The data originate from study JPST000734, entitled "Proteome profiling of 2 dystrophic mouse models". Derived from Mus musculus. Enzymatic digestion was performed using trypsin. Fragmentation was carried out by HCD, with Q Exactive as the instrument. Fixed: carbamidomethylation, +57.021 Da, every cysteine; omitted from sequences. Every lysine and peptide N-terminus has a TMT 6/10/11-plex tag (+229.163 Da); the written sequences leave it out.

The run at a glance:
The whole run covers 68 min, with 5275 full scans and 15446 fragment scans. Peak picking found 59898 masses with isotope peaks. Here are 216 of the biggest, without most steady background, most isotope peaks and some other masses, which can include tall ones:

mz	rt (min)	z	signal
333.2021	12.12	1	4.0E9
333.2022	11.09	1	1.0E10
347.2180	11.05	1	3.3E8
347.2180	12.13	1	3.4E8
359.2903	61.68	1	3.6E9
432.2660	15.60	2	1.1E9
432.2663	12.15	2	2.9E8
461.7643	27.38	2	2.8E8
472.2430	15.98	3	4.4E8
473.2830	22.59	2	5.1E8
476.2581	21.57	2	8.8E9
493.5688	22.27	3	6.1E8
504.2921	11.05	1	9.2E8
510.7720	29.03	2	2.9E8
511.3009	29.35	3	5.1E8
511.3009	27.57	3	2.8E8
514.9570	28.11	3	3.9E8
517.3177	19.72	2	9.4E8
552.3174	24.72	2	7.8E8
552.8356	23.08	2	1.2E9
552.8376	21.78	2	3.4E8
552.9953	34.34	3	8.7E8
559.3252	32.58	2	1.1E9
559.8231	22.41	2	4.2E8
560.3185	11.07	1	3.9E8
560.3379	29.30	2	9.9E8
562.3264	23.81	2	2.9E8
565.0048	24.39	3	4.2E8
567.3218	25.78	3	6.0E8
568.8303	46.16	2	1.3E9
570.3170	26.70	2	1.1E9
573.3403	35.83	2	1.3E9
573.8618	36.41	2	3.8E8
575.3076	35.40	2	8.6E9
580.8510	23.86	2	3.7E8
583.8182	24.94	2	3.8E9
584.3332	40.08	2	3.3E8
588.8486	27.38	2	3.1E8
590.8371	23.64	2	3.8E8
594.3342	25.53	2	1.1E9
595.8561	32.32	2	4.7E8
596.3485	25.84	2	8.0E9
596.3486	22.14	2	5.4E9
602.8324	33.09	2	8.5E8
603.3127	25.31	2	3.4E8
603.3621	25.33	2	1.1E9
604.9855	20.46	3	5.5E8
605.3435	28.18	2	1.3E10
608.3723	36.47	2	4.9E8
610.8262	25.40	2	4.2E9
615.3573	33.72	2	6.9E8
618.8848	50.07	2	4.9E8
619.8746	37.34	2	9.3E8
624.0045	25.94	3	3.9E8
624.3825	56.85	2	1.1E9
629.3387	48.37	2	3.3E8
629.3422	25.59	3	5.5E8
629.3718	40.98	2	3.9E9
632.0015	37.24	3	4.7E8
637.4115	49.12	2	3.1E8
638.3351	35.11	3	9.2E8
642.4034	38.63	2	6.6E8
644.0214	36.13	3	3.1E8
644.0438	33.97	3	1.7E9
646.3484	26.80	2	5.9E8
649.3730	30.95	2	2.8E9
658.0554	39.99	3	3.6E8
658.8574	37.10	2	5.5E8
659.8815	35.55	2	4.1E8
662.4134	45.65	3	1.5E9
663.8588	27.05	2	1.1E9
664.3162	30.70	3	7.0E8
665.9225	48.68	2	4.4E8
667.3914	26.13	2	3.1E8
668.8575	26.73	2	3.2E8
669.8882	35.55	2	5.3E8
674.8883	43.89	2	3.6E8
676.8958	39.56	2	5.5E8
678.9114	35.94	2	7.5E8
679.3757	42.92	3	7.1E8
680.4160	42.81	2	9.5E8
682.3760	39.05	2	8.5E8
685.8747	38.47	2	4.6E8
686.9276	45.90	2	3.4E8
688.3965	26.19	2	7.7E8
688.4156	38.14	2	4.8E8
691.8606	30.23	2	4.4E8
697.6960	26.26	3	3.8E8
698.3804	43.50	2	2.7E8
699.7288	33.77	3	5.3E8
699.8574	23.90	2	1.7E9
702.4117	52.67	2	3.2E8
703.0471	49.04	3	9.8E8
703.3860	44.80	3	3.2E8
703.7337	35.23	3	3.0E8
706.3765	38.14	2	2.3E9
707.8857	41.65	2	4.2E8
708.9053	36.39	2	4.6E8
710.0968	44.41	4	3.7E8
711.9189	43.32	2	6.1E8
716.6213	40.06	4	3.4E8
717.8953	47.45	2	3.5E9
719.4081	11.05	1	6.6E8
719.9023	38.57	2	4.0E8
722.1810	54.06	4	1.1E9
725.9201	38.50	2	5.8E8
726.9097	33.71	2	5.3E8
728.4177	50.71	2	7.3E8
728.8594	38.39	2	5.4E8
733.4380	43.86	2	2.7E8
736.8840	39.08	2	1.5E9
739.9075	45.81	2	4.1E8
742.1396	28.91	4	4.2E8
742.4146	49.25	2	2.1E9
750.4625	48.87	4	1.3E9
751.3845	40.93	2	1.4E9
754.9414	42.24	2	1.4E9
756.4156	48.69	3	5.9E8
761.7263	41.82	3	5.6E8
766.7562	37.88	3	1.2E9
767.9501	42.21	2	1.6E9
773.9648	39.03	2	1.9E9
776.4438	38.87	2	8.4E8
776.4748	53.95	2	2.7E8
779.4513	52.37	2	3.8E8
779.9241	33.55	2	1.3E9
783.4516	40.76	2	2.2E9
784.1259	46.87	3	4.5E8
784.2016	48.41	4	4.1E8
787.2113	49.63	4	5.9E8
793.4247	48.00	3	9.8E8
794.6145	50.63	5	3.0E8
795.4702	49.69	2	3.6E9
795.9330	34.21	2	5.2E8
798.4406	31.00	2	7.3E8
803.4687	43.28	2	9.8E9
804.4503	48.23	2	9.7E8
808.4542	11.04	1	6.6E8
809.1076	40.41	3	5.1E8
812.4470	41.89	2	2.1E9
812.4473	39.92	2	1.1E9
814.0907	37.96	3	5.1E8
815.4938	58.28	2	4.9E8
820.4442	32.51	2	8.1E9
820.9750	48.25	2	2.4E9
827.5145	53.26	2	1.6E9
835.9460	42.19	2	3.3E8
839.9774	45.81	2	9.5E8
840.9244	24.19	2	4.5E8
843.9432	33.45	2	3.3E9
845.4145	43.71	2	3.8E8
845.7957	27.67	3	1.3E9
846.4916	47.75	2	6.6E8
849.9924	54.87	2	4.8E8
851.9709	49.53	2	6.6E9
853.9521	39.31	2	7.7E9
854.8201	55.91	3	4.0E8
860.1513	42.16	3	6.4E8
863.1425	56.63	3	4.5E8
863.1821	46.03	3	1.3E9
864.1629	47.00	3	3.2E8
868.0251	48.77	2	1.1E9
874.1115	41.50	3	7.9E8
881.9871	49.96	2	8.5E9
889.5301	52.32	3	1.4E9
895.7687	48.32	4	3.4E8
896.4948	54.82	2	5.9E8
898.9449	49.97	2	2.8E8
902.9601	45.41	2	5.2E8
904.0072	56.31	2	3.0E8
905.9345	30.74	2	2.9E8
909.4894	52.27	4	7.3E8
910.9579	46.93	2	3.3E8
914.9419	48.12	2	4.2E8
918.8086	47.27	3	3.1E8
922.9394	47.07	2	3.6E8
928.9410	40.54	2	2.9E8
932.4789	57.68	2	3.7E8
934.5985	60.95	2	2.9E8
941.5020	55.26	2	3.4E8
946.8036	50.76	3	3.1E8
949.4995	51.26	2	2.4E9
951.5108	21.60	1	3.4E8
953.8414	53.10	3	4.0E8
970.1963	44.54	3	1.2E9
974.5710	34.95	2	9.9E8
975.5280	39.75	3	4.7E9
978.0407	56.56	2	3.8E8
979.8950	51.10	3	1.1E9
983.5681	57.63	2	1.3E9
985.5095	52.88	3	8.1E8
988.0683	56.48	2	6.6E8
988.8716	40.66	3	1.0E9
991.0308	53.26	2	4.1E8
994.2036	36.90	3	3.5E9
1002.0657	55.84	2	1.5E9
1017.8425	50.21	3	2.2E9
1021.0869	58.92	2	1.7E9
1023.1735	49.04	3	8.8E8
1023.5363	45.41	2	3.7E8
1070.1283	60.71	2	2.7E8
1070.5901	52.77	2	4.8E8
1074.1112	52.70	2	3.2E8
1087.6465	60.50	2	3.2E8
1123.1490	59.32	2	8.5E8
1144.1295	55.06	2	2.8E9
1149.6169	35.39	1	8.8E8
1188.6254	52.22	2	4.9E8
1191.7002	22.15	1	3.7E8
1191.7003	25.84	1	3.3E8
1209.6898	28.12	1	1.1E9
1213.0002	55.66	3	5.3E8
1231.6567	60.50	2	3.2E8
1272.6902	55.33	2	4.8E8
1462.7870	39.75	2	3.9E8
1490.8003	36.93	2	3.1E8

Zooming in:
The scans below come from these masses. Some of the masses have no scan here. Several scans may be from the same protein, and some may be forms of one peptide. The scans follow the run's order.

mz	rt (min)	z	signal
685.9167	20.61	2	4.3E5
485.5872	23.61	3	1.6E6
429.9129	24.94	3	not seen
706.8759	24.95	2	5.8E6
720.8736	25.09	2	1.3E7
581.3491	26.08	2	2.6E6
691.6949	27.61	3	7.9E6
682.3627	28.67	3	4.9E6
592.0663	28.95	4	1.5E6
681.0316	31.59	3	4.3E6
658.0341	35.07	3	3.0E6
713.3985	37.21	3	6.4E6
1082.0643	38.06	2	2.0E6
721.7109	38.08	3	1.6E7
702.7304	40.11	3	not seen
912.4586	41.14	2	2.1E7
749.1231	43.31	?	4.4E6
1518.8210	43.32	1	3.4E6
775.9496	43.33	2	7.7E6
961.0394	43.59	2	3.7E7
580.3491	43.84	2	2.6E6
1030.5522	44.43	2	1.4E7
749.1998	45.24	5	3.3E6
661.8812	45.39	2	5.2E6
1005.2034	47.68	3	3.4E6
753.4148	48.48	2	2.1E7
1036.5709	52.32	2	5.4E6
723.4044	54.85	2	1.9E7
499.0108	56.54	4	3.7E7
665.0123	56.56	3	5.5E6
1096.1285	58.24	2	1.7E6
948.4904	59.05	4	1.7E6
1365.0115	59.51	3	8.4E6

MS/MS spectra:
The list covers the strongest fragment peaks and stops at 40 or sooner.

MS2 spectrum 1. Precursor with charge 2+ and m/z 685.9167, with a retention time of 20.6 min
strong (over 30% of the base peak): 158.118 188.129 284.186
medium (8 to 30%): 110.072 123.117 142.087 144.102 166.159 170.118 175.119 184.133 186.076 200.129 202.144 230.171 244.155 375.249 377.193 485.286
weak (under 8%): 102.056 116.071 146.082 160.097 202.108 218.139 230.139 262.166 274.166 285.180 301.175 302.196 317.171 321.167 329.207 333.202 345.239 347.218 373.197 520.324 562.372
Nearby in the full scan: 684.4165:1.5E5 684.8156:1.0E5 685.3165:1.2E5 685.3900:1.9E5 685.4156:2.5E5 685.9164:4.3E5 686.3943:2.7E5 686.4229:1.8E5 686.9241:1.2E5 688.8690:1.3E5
Peaks accounted for: none made
Proposed peptides: unassigned

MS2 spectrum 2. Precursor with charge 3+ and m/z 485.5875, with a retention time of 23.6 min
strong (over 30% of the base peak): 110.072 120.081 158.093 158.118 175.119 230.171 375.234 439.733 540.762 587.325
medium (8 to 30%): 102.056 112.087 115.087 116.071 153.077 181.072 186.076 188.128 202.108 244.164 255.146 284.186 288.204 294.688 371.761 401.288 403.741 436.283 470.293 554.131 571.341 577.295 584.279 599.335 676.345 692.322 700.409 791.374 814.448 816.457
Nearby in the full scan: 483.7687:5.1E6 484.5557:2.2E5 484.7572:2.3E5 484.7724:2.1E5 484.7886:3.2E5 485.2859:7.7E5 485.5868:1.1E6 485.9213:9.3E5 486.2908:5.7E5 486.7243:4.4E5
Peaks accounted for: 175.119 y1 +R | 288.204 y2 +L | 375.234 y3 +S | 577.295 y5 +SD | 692.322 y6 +D | 244.164 b2++ +TR | 439.733 b5++ +EFD | 540.762 b7++ +SD | 584.279 b8++ +S | 158.093 y1-NH3 | 470.293 b2-NH3 | 599.335 b3-NH3 | 102.056 imm(E) | 112.087 imm(R-NH3) | 120.081 imm(F) | 230.171 tag ion
Proposed peptides:
* TREFDSDSLR - secure, 99%

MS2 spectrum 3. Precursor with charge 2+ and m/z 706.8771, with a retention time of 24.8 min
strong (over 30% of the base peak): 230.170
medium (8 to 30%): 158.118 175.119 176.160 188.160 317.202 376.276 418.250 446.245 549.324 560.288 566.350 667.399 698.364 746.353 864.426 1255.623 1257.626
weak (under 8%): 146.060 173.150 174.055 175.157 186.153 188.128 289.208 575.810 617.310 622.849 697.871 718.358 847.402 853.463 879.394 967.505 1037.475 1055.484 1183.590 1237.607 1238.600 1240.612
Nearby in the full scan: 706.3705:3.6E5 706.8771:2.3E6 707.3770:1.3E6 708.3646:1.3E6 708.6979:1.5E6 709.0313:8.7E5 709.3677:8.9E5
Peaks accounted for: 376.276 y1 +K | 566.350 y2 +W(kyn) | 667.399 y3 +T | 853.463 y5 +GE | 967.505 y6 +N | 317.202 b1 +S | 446.245 b2 +E | 560.288 b3 +N | 617.310 b4 +G | 746.353 b5 +E | 847.402 b6 +T | 1037.475 b7 +W(kyn) | 549.324 y2-NH3 | 289.208 a1 | 418.250 a2 | 718.358 a5 | 697.871 precursor-H2O++ | 698.364 precursor-NH3++ | 230.170 tag ion
Proposed peptides:
* SENGETW(kyn)K - probable, 90%

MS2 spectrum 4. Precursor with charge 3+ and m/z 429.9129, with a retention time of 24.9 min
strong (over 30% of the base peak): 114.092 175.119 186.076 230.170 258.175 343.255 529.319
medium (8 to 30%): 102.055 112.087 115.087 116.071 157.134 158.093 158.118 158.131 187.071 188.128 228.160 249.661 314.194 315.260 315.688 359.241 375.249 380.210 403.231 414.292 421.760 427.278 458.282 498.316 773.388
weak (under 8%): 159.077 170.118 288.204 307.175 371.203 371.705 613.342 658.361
Peaks accounted for: 175.119 y1 +R | 258.175 y4++ +ALR | 315.688 y5++ +D | 380.210 y6++ +E | 343.255 b1 +I | 414.292 b2 +A | 529.319 b3 +D | 658.361 b4 +E | 773.388 b5 +D | 158.093 y1-NH3 | 314.194 y2-NH3 | 427.278 y3-NH3 | 498.316 y4-NH3 | 249.661 y4-NH3++ | 613.342 y5-NH3 | 307.175 y5-NH3++ | 371.203 y6-H2O++ | 315.260 a1 | 159.077 internal-AD-CO | 187.071 internal-AD | 102.055 imm(E) | 112.087 imm(R-NH3) | 230.170 tag ion
Proposed peptides:
* IADEDALRR - secure, 99%

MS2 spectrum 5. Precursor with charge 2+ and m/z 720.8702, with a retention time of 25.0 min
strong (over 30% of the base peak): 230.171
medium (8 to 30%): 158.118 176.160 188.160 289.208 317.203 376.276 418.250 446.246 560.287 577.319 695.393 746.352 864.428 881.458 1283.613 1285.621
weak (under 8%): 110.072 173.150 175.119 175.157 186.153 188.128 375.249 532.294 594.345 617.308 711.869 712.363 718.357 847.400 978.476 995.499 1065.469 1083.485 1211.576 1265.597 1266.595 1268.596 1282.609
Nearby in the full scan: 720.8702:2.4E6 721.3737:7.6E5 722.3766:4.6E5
Against scan 3, this peptide measures about 27.99 Da heavier. Shared peaks include scan 3's b1, b2, b3, b4, b5, b6 and y1. Shifted by that mass: scan 3's b7 to 1065.469, y2 to 594.345, y3 to 695.393, y5 to 881.458, y6 to 995.499.
Peaks accounted for: 376.276 y1 +K | 594.345 y2 +W(diox) | 695.393 y3 +T | 881.458 y5 +GE | 995.499 y6 +N | 317.203 b1 +S | 446.246 b2 +E | 560.287 b3 +N | 617.308 b4 +G | 746.352 b5 +E | 847.400 b6 +T | 1065.469 b7 +W(diox) | 577.319 y2-NH3 | 864.428 y5-NH3 | 978.476 y6-NH3 | 289.208 a1 | 418.250 a2 | 532.294 a3 | 718.357 a5 | 711.869 precursor-H2O++ | 712.363 precursor-NH3++ | 230.171 tag ion
Proposed peptides:
* SENGETW(diox)K - probable, 90%

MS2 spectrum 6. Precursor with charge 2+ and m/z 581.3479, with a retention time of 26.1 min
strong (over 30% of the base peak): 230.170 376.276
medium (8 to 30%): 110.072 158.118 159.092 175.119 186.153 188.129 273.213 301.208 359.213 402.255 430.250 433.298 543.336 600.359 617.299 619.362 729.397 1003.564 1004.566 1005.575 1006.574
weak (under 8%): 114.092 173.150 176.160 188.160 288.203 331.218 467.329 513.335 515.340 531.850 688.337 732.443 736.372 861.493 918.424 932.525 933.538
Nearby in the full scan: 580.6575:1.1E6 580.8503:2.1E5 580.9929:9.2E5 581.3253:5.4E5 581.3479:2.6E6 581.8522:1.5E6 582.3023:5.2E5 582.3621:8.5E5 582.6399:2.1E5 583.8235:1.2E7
Peaks accounted for: 376.276 y1 +K | 433.298 y2 +G | 619.362 y4 +GE | 732.443 y5 +I | 359.213 b1 +E | 430.250 b2 +A | 543.336 b3 +I | 600.359 b4 +G | 729.397 b5 +E | 331.218 a1 | 402.255 a2 | 515.340 a3 | 230.170 tag ion
Proposed peptides:
* EAIGEGK - secure, 99%

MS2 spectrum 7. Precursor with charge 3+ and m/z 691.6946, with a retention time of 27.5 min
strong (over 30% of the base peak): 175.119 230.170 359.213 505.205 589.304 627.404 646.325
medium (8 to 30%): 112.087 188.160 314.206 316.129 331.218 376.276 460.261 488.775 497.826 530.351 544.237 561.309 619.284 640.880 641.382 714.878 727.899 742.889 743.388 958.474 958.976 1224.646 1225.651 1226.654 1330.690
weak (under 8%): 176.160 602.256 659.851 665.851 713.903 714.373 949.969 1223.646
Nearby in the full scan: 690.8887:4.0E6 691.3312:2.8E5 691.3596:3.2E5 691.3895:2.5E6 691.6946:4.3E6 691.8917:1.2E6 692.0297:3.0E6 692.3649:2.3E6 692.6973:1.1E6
Peaks accounted for: 175.119 y1 +R | 619.284 y4 +PW(diox)E | 488.775 y5++ +K | 1330.690 y9 | 665.851 y9++ | 714.373 y10++ +P | 742.889 y11++ +G | 359.213 b1 +E | 460.261 b2 +T | 589.304 b3 +E | 646.325 b4 +G | 727.899 b10++ | 505.205 y3-NH3 | 602.256 y4-NH3 | 331.218 a1 | 561.309 a3 | 316.129 internal-PW(diox) | 112.087 imm(R-NH3) | 230.170 tag ion | 714.878 y10++ isotope | 743.388 y11++ isotope
Proposed peptides:
* ETEGPPGAEKPW(diox)ER - probable, 85%

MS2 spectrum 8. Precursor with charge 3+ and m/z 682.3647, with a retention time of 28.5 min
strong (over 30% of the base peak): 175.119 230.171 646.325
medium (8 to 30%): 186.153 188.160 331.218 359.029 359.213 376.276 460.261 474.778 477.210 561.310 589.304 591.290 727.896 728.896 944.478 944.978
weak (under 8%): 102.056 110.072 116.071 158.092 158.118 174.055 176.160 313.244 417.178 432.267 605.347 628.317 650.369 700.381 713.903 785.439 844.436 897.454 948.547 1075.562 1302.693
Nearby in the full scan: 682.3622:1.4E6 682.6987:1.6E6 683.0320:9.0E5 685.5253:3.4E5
Relative to scan 7, this peptide measures about 27.99 Da lighter. The peaks in common include that scan's b1, b2, b3, b4, b10++ and y1. Moved by the same mass, divided by the ion's charge: that scan's y4 to 591.290, y5++ to 474.778, y9 to 1302.693, y10++ to 700.381, y11++ to 728.896.
Peaks accounted for: 175.119 y1 +R | 591.290 y4 +PW(kyn)E | 948.547 y5 +K | 474.778 y5++ | 1302.693 y9 | 700.381 y10++ +P | 728.896 y11++ +G | 359.213 b1 +E | 460.261 b2 +T | 589.304 b3 +E | 646.325 b4 +G | 897.454 b7 +PPG | 727.896 b10++ +AEK | 158.092 y1-NH3 | 477.210 y3-NH3 | 628.317 b4-H2O | 331.218 a1 | 432.267 a2 | 561.310 a3 | 417.178 internal-PW(kyn)E | 102.056 imm(E) | 230.171 tag ion
Proposed peptides:
* ETEGPPGAEKPW(kyn)ER - probable, 85%

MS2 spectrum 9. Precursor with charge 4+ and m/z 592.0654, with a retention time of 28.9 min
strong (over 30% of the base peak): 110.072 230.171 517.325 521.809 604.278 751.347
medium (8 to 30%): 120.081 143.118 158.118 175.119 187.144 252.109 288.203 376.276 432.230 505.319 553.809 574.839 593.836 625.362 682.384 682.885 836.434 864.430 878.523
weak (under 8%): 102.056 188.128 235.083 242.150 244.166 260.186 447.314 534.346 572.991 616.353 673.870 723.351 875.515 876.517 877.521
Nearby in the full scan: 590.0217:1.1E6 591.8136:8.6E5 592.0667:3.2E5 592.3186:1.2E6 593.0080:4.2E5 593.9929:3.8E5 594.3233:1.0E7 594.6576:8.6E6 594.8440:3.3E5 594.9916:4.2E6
Peaks accounted for: 376.276 y1 +K | 505.319 y2 +E | 517.325 y5++ +GNK | 574.839 y6++ +N(deam) | 625.362 y7++ +T | 682.384 y8++ +N | 432.230 b2 +SD | 604.278 b4 +GD | 751.347 b5 +F | 864.430 b6 +L | 616.353 y7-H2O++ | 673.870 y8-NH3++ | 723.351 a5 | 836.434 a6 | 252.109 internal-HN | 102.056 imm(E) | 110.072 imm(H) | 120.081 imm(F) | 230.171 tag ion | 682.885 y8++ isotope
Proposed peptides:
* SDGDFLHNTN(deam)GNKEK picked at isotope +1 - probable, 90%

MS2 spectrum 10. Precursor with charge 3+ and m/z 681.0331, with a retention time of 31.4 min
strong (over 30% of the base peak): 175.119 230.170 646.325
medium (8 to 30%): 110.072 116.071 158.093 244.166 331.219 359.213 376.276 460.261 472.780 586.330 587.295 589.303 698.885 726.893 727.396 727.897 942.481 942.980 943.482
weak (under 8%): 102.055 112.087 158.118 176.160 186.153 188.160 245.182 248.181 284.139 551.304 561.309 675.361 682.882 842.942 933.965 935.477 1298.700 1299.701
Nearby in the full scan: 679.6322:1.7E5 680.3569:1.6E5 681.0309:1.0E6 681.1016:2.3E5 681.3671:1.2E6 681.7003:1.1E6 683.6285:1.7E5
Relative to scan 8, this peptide measures about 3.99 Da lighter. The peaks in common include scan 8's b1, b2, b3, b4, b10++ and y1. Moved by the same mass, divided by the ion's charge: scan 8's y4 to 587.295, y5++ to 472.780, y9 to 1298.700, y11++ to 726.893.
Peaks accounted for: 175.119 y1 +R | 587.295 y4 +PWE | 472.780 y5++ +K | 1298.700 y9 | 726.893 y11++ +GP | 359.213 b1 +E | 460.261 b2 +T | 589.303 b3 +E | 646.325 b4 +G | 727.897 b10++ | 158.093 y1-NH3 | 331.219 a1 | 561.309 a3 | 675.361 precursor-NH3+++ | 284.139 internal-PW | 102.055 imm(E) | 112.087 imm(R-NH3) | 230.170 tag ion | 727.396 y11++ isotope | 1299.701 y9 isotope
Proposed peptides:
* ETEGPPGAEKPWER - secure, 99%

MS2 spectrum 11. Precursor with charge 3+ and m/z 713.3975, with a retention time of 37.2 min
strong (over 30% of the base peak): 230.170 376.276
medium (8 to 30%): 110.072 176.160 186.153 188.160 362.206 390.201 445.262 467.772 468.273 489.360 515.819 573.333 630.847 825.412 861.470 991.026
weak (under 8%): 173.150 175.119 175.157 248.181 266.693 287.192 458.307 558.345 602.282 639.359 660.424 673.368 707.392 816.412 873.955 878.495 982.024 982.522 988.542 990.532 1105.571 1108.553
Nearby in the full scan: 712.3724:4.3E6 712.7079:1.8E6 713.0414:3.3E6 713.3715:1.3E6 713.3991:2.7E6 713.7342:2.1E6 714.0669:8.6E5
Peaks accounted for: 376.276 y1 +K | 489.360 y2 +I | 660.424 y4 +GN | 878.495 y5 +W(diox) | 1108.553 y7 +DD | 287.192 b1 +G | 445.262 b3 +GT | 558.345 b4 +L | 458.307 b5++ +K | 515.819 b6++ +D | 573.333 b7++ +D | 630.847 b8++ +D | 825.412 b11++ +W(diox)GN | 861.470 y5-NH3 | 816.412 b11-H2O++ | 707.392 precursor-H2O+++ | 230.170 tag ion
Proposed peptides:
* GGTLKDDDW(diox)GNIK - probable, 90%

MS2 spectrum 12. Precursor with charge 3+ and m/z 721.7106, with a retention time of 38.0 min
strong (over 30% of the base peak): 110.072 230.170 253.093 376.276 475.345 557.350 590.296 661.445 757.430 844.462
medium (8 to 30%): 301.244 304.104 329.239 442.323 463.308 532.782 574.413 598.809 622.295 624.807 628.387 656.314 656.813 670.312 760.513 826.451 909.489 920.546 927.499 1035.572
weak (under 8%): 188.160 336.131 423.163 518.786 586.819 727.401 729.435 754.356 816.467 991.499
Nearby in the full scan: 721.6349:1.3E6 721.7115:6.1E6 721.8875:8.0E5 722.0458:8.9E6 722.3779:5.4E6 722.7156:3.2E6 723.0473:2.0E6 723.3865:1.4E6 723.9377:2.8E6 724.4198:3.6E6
Peaks accounted for: 376.276 y1 +K | 475.345 y2 +V | 574.413 y3 +V | 661.445 y4 +S | 760.513 y5 +V | 920.546 y6 +C | 1035.572 y7 +D | 586.819 y8++ +H | 329.239 b1 +V | 442.323 b2 +L | 557.350 b3 +D | 628.387 b4 +A | 757.430 b5 +E | 844.462 b6 +S | 991.499 b7 +M(ox) | 622.295 b9++ +HD | 826.451 b6-H2O | 927.499 b7-CH4SO | 301.244 a1 | 729.435 a5 | 816.467 a6 | 253.093 internal-HD | 110.072 imm(H) | 230.170 tag ion
Proposed peptides:
* VLDAESM(ox)HDCVSVVK - secure, 99%

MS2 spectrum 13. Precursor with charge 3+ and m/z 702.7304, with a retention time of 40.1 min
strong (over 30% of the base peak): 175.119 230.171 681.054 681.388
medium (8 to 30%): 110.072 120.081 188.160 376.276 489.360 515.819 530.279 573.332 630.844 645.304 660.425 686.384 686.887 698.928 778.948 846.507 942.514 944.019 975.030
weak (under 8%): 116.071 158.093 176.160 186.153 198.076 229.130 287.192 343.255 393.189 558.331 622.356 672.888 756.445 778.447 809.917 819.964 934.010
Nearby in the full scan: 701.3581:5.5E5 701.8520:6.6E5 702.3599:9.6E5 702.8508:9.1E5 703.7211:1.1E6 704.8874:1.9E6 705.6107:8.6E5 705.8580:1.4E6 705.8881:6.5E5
Compared with scan 11, this peptide measures about 32.00 Da lighter. Shared peaks include scan 11's b1, b6++, b7++, b8++, y1, y2 and y4. Moved by the same mass: that scan's y5 to 846.507.
Peaks accounted for: 376.276 y1 +K | 489.360 y2 +I | 660.425 y4 +GN | 846.507 y5 +W | 287.192 b1 +G | 515.819 b6++ | 573.332 b7++ +D | 630.844 b8++ +D | 230.171 tag ion
Proposed peptides:
* GGTLKDDDWGNIK - secure, 99%

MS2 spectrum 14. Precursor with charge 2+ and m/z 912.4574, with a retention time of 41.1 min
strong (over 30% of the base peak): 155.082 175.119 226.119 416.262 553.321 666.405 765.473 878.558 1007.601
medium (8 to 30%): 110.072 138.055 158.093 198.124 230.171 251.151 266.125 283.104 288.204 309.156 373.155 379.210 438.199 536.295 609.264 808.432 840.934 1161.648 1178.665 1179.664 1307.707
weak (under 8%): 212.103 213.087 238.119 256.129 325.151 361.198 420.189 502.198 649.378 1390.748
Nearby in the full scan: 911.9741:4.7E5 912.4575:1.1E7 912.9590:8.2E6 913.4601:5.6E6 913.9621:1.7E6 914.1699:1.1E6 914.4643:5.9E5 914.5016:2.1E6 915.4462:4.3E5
Peaks accounted for: none made
Proposed peptides: unidentified

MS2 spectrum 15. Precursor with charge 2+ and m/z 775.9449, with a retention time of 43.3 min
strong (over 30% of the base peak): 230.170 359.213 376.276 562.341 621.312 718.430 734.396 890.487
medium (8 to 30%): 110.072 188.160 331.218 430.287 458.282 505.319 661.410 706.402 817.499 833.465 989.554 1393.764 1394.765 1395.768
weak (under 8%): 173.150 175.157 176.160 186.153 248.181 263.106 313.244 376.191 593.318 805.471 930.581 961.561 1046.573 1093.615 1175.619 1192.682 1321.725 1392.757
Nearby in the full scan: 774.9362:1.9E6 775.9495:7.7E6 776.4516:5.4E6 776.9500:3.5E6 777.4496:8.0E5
Peaks accounted for: 376.276 y1 +K | 505.319 y2 +E | 562.341 y3 +G | 661.410 y4 +V | 718.430 y5 +G | 817.499 y6 +V | 930.581 y7 +I | 1093.615 y8 +M(diox) | 1192.682 y9 +V | 359.213 b1 +E | 458.282 b2 +V | 621.312 b3 +M(diox) | 734.396 b4 +I | 833.465 b5 +V | 890.487 b6 +G | 989.554 b7 +V | 1046.573 b8 +G | 1175.619 b9 +E | 331.218 a1 | 430.287 a2 | 593.318 a3 | 706.402 a4 | 805.471 a5 | 961.561 a7 | 263.106 internal-VM(diox) | 376.191 internal-VM(diox)I | 230.170 tag ion
Proposed peptides:
* EVM(diox)IVGVGEK - probable, 90%

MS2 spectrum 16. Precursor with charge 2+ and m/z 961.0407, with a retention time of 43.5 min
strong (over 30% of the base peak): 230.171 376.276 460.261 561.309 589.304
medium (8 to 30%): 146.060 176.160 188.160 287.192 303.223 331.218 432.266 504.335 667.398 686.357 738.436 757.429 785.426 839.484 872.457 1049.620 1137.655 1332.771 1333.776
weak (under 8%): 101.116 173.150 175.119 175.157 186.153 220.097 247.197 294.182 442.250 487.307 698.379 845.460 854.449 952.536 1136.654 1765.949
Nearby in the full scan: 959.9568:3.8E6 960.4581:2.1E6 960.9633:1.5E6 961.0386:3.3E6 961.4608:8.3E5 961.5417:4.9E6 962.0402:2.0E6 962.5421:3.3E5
Peaks accounted for: 376.276 y1 +K | 504.335 y2 +Q | 667.398 y3 +Y | 738.436 y4 +A | 839.484 y5 +T | 1049.620 y7 +PL | 1136.654 y8 +S | 1332.771 y10 +PV | 331.218 b1 +T | 460.261 b2 +E | 589.304 b3 +E | 686.357 b4 +P | 785.426 b5 +V | 872.457 b6 +S | 487.307 y2-NH3 | 442.250 b2-H2O | 854.449 b6-H2O | 303.223 a1 | 432.266 a2 | 561.309 a3 | 757.429 a5 | 230.171 tag ion | 1137.655 y8 isotope | 1333.776 y10 isotope
Proposed peptides:
* TEEPVSPLTAYQK - secure, 99%

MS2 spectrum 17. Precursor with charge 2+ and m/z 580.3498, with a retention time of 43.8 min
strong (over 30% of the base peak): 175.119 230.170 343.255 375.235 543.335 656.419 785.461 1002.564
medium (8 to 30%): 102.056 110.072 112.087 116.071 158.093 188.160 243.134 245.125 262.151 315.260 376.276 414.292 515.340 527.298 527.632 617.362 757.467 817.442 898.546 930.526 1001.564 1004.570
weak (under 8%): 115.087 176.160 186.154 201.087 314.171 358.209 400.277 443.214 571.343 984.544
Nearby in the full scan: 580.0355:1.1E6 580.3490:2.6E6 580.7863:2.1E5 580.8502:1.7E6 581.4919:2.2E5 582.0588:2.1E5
Peaks accounted for: 175.119 y1 +R | 262.151 y2 +S | 375.235 y3 +I | 617.362 y5 +LE | 817.442 y7 +AE | 343.255 b1 +L | 414.292 b2 +A | 543.335 b3 +E | 656.419 b4 +L | 785.461 b5 +E | 898.546 b6 +I | 158.093 y1-NH3 | 245.125 y2-NH3 | 358.209 y3-NH3 | 315.260 a1 | 515.340 a3 | 757.467 a5 | 571.343 precursor-H2O++ | 201.087 internal-AE | 243.134 internal-EL | 314.171 internal-AEL | 443.214 internal-AELE | 102.056 imm(E) | 112.087 imm(R-NH3) | 230.170 tag ion
Proposed peptides:
* LAELEISR - secure, 99%

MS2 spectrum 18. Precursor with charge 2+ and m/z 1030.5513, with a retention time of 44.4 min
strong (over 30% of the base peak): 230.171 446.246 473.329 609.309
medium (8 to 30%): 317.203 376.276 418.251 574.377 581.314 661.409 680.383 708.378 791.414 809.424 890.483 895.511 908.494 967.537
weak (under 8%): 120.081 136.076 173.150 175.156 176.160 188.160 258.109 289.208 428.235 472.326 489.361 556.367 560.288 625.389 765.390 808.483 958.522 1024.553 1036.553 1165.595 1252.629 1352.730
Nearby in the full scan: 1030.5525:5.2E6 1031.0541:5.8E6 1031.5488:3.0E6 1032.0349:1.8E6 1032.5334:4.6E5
Peaks accounted for: 376.276 y1 +K | 473.329 y2 +P | 574.377 y3 +T | 661.409 y4 +S | 808.483 y5 +F | 895.511 y6 +S | 1024.553 y7 +E | 1352.730 y10 +TVQ | 317.203 b1 +S | 446.246 b2 +E | 609.309 b3 +Y | 708.378 b4 +V | 809.424 b5 +T | 908.494 b6 +V | 1036.553 b7 +Q | 1165.595 b8 +E | 1252.629 b9 +S | 556.367 y3-H2O | 428.235 b2-H2O | 791.414 b5-H2O | 890.483 b6-H2O | 289.208 a1 | 418.251 a2 | 581.314 a3 | 680.383 a4 | 258.109 internal-QE | 120.081 imm(F) | 136.076 imm(Y) | 230.171 tag ion
Proposed peptides:
* SEYVTVQESFSTPK - secure, 99%

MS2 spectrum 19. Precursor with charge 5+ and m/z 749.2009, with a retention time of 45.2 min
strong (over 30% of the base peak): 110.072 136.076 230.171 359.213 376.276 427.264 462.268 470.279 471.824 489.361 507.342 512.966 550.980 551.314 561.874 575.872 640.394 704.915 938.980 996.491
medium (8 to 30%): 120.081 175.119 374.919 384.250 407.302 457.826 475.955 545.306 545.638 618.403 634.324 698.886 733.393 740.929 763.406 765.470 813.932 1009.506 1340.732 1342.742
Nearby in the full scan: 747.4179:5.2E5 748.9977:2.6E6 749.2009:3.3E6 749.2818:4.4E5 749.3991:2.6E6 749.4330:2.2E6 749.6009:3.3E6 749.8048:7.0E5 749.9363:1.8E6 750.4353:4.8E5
Peaks accounted for: 175.119 y1 +R | 462.268 y4 +SIS | 698.886 y10++ | 763.406 y11++ +E | 813.932 y12++ +T | 938.980 y14++ +SY | 996.491 y15++ +D | 407.302 b3++ +KLL | 471.824 b4++ +E | 507.342 b5++ +A | 575.872 b6++ +H | 384.250 b6+++ | 640.394 b7++ +E | 427.264 b7+++ | 704.915 b8++ +E | 470.279 b8+++ | 512.966 b9+++ +Q | 550.980 b10+++ +N | 110.072 imm(H) | 136.076 imm(Y) | 230.171 tag ion | 551.314 b10+++ isotope
Proposed peptides:
* KLLEAHEEQNVDSYTEAVKEYDSISR picked at isotope +1 - secure, 98%

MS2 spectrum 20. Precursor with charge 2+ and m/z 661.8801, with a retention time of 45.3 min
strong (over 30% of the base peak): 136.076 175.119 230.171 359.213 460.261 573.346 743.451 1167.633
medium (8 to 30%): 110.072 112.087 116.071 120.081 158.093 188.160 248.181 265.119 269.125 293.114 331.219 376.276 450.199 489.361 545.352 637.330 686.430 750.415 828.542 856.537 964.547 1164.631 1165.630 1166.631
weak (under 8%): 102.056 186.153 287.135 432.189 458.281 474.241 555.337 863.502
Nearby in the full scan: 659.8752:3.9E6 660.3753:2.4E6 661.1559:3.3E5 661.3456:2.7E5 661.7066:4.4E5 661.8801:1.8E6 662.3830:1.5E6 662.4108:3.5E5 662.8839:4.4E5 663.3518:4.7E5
Peaks accounted for: 175.119 y1 +R | 637.330 y5 | 750.415 y6 +I | 863.502 y7 +L | 964.547 y8 +T | 359.213 b1 +E | 460.261 b2 +T | 573.346 b3 +L | 686.430 b4 +I | 743.451 b5 +G | 856.537 b6 +I | 158.093 y1-NH3 | 287.135 y2-NH3 | 450.199 y3-NH3 | 555.337 b3-H2O | 331.219 a1 | 545.352 a3 | 828.542 a6 | 265.119 internal-YE-CO | 293.114 internal-YE | 102.056 imm(E) | 112.087 imm(R-NH3) | 136.076 imm(Y) | 230.171 tag ion
Proposed peptides:
* ETLIGIYER - secure, 99%

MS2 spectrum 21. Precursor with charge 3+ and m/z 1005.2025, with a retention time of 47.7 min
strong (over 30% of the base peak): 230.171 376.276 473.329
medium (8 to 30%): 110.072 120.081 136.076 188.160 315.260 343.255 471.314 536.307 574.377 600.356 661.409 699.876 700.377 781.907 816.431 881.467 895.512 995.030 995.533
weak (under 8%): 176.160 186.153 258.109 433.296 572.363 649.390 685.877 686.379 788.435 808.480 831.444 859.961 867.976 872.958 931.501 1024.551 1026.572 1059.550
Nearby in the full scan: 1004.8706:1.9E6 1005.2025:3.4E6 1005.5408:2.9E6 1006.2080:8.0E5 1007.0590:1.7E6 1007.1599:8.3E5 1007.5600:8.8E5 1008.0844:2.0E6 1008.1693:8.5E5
Peaks accounted for: 376.276 y1 +K | 473.329 y2 +P | 574.377 y3 +T | 661.409 y4 +S | 808.480 y5 +F | 895.512 y6 +S | 1024.551 y7 +E | 343.255 b1 +L | 471.314 b2 +Q | 600.356 b3 +E | 816.431 b5 +SE | 1026.572 b7 +PI | 699.876 b10++ +RSE | 881.467 b13++ +YVT | 995.030 b15++ +VQ | 1059.550 b16++ +E | 872.958 b13-NH3++ | 315.260 a1 | 572.363 a3 | 788.435 a5 | 258.109 internal-QE | 120.081 imm(F) | 136.076 imm(Y) | 230.171 tag ion | 700.377 b10++ isotope | 995.533 b15++ isotope
Proposed peptides:
* LQESEPIRSEYVTVQESFSTPK picked at isotope +1 - secure, 98%

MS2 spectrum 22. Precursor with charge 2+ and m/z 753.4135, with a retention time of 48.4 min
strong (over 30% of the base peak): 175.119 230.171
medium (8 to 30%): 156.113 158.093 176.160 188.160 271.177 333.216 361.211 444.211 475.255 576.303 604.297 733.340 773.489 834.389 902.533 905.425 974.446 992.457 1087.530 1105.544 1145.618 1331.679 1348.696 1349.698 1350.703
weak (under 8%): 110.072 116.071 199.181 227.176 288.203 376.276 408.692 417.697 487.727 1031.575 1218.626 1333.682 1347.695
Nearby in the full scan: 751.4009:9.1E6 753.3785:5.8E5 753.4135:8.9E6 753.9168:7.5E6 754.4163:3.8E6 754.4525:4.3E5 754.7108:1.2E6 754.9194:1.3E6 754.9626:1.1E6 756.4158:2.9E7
Peaks accounted for: 175.119 y1 +R | 288.203 y2 +L | 773.489 y7 | 902.533 y8 +E | 1031.575 y9 +E | 1145.618 y10 +N | 361.211 b1 +M | 475.255 b2 +N | 604.297 b3 +E | 733.340 b4 +E | 834.389 b5 +T | 905.425 b6 +A | 992.457 b7 +S | 1105.544 b8 +L | 1218.626 b9 +L | 158.093 y1-NH3 | 271.177 y2-NH3 | 974.446 b7-H2O | 1087.530 b8-H2O | 333.216 a1 | 576.303 a3 | 199.181 internal-LL-CO | 227.176 internal-LL | 230.171 tag ion
Proposed peptides:
* MNEETASLLLR - secure, 99%

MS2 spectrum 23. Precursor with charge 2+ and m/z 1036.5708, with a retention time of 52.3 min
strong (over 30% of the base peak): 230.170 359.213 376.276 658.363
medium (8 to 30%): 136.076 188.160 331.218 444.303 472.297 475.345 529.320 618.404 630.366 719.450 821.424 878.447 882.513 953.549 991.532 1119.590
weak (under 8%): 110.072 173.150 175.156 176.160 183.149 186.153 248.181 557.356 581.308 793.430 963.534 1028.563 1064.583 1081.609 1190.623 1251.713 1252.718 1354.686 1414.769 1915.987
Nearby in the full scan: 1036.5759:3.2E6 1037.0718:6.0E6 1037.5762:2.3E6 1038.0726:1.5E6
Peaks accounted for: 376.276 y1 +K | 475.345 y2 +V | 618.404 y3 +E(me) | 719.450 y4 +T | 882.513 y5 +Y | 953.549 y6 +A | 1081.609 y7 +Q | 1251.713 y9 +GL | 1414.769 y10 +Y | 359.213 b1 +E | 472.297 b2 +L | 529.320 b3 +G | 658.363 b4 +E | 821.424 b5 +Y | 878.447 b6 +G | 991.532 b7 +L | 1119.590 b8 +Q | 1190.623 b9 +A | 1064.583 y7-NH3 | 331.218 a1 | 444.303 a2 | 630.366 a4 | 793.430 a5 | 963.534 a7 | 136.076 imm(Y) | 230.170 tag ion | 1252.718 y9 isotope
Proposed peptides:
* ELGEYGLQAYTE(me)VK - probable, 90%

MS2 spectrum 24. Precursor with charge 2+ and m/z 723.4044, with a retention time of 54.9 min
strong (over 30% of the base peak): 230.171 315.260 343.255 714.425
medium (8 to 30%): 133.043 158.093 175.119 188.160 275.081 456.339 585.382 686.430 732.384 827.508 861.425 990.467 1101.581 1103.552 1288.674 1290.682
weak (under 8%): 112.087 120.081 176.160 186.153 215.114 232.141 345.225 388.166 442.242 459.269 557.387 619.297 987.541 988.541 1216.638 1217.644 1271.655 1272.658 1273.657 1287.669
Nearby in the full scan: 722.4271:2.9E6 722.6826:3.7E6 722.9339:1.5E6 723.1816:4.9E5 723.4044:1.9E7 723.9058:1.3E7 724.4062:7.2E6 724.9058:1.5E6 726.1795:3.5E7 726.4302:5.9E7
Peaks accounted for: 175.119 y1 +R | 232.141 y2 +G | 345.225 y3 +L | 459.269 y4 +N | 619.297 y5 +C | 732.384 y6 +I | 861.425 y7 +E | 990.467 y8 +E | 1103.552 y9 +L | 343.255 b1 +L | 456.339 b2 +L | 585.382 b3 +E | 714.425 b4 +E | 827.508 b5 +I | 987.541 b6 +C | 1101.581 b7 +N | 158.093 y1-NH3 | 215.114 y2-NH3 | 442.242 y4-NH3 | 315.260 a1 | 557.387 a3 | 686.430 a4 | 275.081 internal-CN | 388.166 internal-ICN | 112.087 imm(R-NH3) | 133.043 imm(C(cam)) | 230.171 tag ion | 988.541 b6 isotope
Proposed peptides:
* LLEEICNLGR - secure, 99%

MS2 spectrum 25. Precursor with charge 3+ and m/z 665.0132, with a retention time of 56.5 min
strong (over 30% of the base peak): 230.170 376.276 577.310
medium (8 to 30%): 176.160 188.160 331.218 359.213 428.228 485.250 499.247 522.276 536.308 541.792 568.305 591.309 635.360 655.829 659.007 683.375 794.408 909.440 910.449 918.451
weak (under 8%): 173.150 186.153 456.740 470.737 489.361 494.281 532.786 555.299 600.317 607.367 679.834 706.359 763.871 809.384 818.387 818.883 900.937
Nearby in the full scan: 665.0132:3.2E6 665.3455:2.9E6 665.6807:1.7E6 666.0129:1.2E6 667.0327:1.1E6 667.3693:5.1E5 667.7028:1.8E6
Peaks accounted for: 376.276 y1 +K | 536.308 y2 +C | 683.375 y3 +F | 679.834 y10++ | 359.213 b1 +E | 522.276 b2 +Y | 635.360 b3 +L | 331.218 a1 | 494.281 a2 | 607.367 a3 | 659.007 precursor-H2O+++ | 230.170 tag ion
Proposed peptides:
* EYLPIGGLAEFCK + a calcium ion in place of two protons (+37.947 Da) (site open) - probable, 90%

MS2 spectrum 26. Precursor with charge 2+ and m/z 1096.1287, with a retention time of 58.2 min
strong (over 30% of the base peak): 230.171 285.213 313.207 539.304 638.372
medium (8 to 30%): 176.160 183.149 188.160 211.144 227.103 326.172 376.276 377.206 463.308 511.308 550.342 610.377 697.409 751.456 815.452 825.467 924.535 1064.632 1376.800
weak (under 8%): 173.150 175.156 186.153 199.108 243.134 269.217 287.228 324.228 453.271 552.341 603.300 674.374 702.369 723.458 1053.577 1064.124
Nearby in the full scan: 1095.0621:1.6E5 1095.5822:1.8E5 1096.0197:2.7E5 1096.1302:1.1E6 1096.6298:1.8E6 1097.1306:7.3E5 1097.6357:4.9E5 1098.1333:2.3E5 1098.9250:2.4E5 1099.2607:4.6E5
Peaks accounted for: 376.276 y1 +K | 463.308 y2 +S | 550.342 y3 +S | 697.409 y4 +F | 825.467 y5 +Q | 924.535 y6 +V | 1053.577 y7 +E | 1376.800 y10 +PIL | 377.206 b1 +M(ox) | 603.300 b3 +PE | 702.369 b4 +V | 815.452 b5 +I | 539.304 b3-CH4SO | 638.372 b4-CH4SO | 751.456 b5-CH4SO | 674.374 a4 | 1064.124 precursor-CH4SO++ | 324.228 internal-IPI | 326.172 internal-PEV | 453.271 internal-PILE | 552.341 internal-PILEV | 230.171 tag ion | 1064.632 precursor-CH4SO++ isotope
Proposed peptides:
* M(ox)PEVIPILEVQFSSK - secure, 99%

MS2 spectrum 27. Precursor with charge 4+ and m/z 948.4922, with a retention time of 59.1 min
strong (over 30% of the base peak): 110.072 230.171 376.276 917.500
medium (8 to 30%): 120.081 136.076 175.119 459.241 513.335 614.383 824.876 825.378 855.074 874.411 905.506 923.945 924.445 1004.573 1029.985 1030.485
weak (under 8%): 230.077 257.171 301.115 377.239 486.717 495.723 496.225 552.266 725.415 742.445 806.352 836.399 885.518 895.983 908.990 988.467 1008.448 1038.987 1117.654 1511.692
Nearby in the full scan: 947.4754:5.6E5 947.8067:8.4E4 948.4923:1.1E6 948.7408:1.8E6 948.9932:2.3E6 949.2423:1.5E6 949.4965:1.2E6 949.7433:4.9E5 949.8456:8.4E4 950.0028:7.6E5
Peaks accounted for: 376.276 y1 +K | 513.335 y2 +H | 257.171 y2++ | 614.383 y3 +T | 742.445 y4 +Q | 905.506 y5 +Y | 1004.573 y6 +V | 1117.654 y7 +I | 459.241 b2 +ND | 806.352 b4 +W(diox)E | 1008.448 b6 +TT | 1511.692 b10 | 824.876 b11++ +H | 874.411 b12++ +V | 923.945 b13++ +V | 988.467 b14++ +E | 1038.987 b15++ +T | 725.415 y4-NH3 | 1029.985 b15-H2O++ | 1030.485 b15-NH3++ | 230.077 internal-DN | 301.115 internal-ADN | 110.072 imm(H) | 120.081 imm(F) | 136.076 imm(Y) | 230.171 tag ion | 825.378 b11++ isotope | 924.445 b13++ isotope
Proposed peptides:
* NDW(diox)ETTIENFHVVETLADNAIIVYQTHK - probable, 85%

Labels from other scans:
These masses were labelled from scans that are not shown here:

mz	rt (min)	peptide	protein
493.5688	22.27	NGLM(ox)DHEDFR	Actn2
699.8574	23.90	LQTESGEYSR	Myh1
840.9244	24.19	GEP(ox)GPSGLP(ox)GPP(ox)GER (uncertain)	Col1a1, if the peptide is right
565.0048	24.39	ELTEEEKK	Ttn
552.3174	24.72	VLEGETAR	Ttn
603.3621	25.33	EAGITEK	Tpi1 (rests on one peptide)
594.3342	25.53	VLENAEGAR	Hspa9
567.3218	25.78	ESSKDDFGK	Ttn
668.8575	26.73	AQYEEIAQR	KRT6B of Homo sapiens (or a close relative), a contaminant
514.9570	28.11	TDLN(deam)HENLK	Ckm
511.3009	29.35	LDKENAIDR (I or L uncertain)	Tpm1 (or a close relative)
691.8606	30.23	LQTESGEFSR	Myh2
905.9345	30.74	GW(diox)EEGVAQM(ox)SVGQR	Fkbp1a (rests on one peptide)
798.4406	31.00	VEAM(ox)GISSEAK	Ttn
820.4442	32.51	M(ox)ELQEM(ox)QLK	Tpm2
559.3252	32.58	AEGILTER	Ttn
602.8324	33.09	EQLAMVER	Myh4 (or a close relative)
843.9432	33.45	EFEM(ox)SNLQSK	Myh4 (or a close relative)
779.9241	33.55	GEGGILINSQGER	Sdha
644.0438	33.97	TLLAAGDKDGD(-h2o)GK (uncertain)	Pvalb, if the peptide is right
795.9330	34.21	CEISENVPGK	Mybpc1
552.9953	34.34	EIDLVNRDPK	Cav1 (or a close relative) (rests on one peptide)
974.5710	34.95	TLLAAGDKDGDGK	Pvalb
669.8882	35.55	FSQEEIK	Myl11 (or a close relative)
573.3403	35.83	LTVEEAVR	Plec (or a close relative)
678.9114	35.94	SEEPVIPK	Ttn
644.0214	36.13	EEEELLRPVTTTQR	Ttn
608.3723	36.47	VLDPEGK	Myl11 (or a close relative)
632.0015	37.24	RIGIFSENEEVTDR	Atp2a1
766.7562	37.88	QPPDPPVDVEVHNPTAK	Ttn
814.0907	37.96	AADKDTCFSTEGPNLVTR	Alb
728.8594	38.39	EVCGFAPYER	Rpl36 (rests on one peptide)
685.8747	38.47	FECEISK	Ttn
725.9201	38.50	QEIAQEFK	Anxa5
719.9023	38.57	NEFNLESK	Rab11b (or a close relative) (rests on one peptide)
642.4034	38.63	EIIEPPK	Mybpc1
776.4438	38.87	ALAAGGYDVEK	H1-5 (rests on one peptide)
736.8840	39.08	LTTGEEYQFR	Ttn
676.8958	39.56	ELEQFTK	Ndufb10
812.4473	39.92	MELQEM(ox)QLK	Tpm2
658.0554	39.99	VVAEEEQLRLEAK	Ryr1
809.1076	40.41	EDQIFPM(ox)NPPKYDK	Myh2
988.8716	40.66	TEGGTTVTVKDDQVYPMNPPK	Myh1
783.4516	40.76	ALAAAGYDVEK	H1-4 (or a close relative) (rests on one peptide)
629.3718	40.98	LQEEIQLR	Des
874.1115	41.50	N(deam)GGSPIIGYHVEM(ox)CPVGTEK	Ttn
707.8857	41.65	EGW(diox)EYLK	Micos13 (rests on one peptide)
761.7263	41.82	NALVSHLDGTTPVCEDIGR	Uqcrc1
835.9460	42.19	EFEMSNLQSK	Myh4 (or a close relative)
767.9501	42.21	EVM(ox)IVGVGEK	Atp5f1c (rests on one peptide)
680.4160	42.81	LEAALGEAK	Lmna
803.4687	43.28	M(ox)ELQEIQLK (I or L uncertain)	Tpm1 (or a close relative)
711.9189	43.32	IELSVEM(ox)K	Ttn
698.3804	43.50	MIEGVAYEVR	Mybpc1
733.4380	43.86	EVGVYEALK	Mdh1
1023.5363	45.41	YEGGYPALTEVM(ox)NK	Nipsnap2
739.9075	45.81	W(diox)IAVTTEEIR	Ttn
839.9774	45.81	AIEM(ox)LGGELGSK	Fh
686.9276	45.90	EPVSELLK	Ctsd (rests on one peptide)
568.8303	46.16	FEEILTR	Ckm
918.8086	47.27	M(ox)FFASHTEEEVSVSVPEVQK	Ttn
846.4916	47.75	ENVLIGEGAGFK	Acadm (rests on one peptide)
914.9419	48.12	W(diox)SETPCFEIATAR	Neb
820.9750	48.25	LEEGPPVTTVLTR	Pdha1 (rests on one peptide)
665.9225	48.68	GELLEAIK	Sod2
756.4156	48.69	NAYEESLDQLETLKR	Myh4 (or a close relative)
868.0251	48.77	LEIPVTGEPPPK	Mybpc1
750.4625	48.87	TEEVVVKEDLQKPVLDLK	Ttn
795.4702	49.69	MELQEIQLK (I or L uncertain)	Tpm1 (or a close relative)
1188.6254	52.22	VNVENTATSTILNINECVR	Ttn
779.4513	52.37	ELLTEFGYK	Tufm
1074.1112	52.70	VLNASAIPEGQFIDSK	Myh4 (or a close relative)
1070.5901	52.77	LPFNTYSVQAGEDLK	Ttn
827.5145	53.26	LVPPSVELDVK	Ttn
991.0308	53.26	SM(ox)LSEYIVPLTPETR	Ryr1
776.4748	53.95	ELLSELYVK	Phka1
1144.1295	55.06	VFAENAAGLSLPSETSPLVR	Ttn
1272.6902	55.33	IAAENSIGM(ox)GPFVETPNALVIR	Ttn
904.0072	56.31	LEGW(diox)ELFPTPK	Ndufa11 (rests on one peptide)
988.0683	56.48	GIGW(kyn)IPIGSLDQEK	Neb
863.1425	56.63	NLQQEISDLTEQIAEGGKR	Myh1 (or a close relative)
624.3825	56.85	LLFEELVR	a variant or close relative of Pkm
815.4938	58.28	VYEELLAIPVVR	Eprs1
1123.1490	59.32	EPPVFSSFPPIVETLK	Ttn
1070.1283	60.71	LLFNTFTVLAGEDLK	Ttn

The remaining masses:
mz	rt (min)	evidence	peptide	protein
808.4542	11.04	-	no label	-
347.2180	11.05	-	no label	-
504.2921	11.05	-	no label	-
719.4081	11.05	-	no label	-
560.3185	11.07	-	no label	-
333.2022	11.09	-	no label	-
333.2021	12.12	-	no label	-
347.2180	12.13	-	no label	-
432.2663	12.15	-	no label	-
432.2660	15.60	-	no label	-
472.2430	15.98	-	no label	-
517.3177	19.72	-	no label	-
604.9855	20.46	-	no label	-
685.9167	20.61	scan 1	no label	-
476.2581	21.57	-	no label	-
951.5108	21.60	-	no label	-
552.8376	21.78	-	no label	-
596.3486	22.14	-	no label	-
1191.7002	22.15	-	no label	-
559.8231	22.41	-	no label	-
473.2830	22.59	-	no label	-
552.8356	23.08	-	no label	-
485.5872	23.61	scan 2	TREFDSDSLR	Ank3
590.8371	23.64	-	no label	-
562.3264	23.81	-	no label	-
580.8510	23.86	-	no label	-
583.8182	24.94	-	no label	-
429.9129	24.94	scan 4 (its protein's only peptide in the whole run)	IADEDALRR	Rnf40 (rests on one peptide)
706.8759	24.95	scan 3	SENGETW(kyn)K	Ank3
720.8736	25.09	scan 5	SENGETW(diox)K	Ank3
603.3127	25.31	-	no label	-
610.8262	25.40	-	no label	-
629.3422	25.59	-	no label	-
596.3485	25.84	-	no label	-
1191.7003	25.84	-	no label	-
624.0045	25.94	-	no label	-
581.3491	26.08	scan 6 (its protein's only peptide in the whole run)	EAIGEGK	Skint7 (or a close relative) (rests on one peptide)
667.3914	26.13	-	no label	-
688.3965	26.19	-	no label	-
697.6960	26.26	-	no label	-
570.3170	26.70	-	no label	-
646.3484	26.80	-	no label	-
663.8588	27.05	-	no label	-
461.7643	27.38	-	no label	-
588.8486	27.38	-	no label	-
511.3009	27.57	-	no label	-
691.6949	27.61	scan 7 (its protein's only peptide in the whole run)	ETEGPPGAEKPW(diox)ER	Uncharacterized protein C4orf54 homolog (E0CYV9) (rests on one peptide)
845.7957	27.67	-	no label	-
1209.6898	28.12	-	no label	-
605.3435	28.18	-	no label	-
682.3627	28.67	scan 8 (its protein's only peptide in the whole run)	ETEGPPGAEKPW(kyn)ER	Uncharacterized protein C4orf54 homolog (E0CYV9) (rests on one peptide)
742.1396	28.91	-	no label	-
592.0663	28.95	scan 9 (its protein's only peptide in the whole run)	SDGDFLHNTN(deam)GNKEK picked at isotope +1	Cert1 (rests on one peptide)
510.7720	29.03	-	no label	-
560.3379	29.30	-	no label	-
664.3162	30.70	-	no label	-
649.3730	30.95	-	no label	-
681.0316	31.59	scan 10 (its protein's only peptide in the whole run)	ETEGPPGAEKPWER	Uncharacterized protein C4orf54 homolog (E0CYV9) (rests on one peptide)
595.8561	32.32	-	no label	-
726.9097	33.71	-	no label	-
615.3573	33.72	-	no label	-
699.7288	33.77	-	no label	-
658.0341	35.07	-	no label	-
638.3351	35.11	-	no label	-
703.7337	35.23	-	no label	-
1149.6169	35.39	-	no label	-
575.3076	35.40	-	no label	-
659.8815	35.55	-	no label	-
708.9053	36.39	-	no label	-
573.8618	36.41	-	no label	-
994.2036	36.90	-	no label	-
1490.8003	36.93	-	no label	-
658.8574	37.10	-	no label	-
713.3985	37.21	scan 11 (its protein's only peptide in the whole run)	GGTLKDDDW(diox)GNIK	Usp14 (rests on one peptide)
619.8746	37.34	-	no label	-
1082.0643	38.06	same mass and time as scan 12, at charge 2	VLDAESM(ox)HDCVSVVK	Huwe1
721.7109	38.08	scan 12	VLDAESM(ox)HDCVSVVK	Huwe1
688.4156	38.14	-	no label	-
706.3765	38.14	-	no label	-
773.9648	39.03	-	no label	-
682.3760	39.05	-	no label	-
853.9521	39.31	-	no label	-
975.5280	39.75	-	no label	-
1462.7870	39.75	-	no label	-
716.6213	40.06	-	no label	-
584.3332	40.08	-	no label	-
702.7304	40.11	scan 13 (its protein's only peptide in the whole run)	GGTLKDDDWGNIK	Usp14 (rests on one peptide)
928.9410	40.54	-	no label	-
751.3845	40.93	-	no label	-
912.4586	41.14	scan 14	no label	-
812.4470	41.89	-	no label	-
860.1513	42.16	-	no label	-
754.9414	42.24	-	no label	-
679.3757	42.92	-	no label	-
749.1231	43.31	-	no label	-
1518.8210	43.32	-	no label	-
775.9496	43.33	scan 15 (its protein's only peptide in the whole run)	EVM(diox)IVGVGEK	Atp5f1c (rests on one peptide)
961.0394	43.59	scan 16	TEEPVSPLTAYQK	Ank3
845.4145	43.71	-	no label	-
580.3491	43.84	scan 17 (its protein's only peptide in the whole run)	LAELEISR	Cep350 (rests on one peptide)
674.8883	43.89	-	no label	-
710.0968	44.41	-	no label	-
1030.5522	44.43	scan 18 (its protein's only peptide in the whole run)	SEYVTVQESFSTPK	Pecam1 (rests on one peptide)
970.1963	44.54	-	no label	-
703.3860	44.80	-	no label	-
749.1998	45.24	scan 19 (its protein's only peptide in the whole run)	KLLEAHEEQNVDSYTEAVKEYDSISR picked at isotope +1	Napa (rests on one peptide)
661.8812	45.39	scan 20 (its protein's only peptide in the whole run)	ETLIGIYER	Iqsec1 (rests on one peptide)
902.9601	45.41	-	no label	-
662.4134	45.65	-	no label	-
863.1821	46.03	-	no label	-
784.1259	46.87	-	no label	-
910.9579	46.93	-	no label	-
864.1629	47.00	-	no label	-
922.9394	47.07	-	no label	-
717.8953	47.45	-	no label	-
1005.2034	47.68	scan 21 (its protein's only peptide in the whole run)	LQESEPIRSEYVTVQESFSTPK picked at isotope +1	Pecam1 (rests on one peptide)
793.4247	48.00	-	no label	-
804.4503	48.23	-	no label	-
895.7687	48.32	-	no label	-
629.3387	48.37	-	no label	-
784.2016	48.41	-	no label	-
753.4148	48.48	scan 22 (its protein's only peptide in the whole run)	MNEETASLLLR	Ces1c (rests on one peptide)
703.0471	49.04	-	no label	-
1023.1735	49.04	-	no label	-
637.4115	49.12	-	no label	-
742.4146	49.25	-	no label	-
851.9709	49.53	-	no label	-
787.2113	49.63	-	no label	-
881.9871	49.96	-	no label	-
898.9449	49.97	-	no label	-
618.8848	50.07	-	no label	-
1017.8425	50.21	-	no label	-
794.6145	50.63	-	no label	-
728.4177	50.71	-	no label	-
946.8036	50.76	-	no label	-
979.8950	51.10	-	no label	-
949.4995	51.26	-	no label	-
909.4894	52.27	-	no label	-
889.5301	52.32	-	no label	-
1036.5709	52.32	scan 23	ELGEYGLQAYTE(me)VK	Aldh2
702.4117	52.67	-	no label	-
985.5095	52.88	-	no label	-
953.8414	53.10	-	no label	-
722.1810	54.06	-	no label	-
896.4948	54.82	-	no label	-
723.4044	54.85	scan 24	LLEEICNLGR	Huwe1
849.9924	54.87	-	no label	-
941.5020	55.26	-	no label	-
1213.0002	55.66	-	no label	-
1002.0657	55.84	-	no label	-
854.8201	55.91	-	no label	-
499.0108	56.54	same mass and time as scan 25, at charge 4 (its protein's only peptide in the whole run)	EYLPIGGLAEFCK plus a calcium ion in place of two protons (+37.947 Da), site not determined	Got2 (rests on one peptide)
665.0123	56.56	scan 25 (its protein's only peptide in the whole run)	EYLPIGGLAEFCK with a calcium ion in place of two protons (+37.947 Da) (unlocalised)	Got2 (rests on one peptide)
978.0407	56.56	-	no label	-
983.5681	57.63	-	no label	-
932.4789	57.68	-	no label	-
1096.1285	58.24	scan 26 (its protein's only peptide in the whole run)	M(ox)PEVIPILEVQFSSK	Snap47 (rests on one peptide)
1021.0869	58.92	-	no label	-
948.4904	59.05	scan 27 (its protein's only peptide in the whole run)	NDW(diox)ETTIENFHVVETLADNAIIVYQTHK	Cert1 (rests on one peptide)
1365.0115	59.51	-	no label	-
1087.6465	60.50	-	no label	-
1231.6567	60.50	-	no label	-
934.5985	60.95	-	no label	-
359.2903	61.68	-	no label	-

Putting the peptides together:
- Scans 2, 3, 5 and 16: 3 peptides of Ankyrin-3 (Ank3, G5E8K5). These scans cover residues 953-962, 1083-1090 and 1878-1890 of its 1961 residues.
- Scans 9 and 27: 2 peptides of Ceramide transfer protein (Cert1, Q9EQG9). These scans cover residues 212-226 and 469-496 of its 624 residues.
- Scans 12 and 24: 2 peptides of E3 ubiquitin-protein ligase HUWE1 (Huwe1, Q7TMY8). These scans cover residues 684-693 and 2657-2671 of its 4377 residues.
- Scans 18 and 21: 2 peptides of Platelet endothelial cell adhesion molecule (Pecam1, Q08481). These scans cover residues 205-226 of its 727 residues.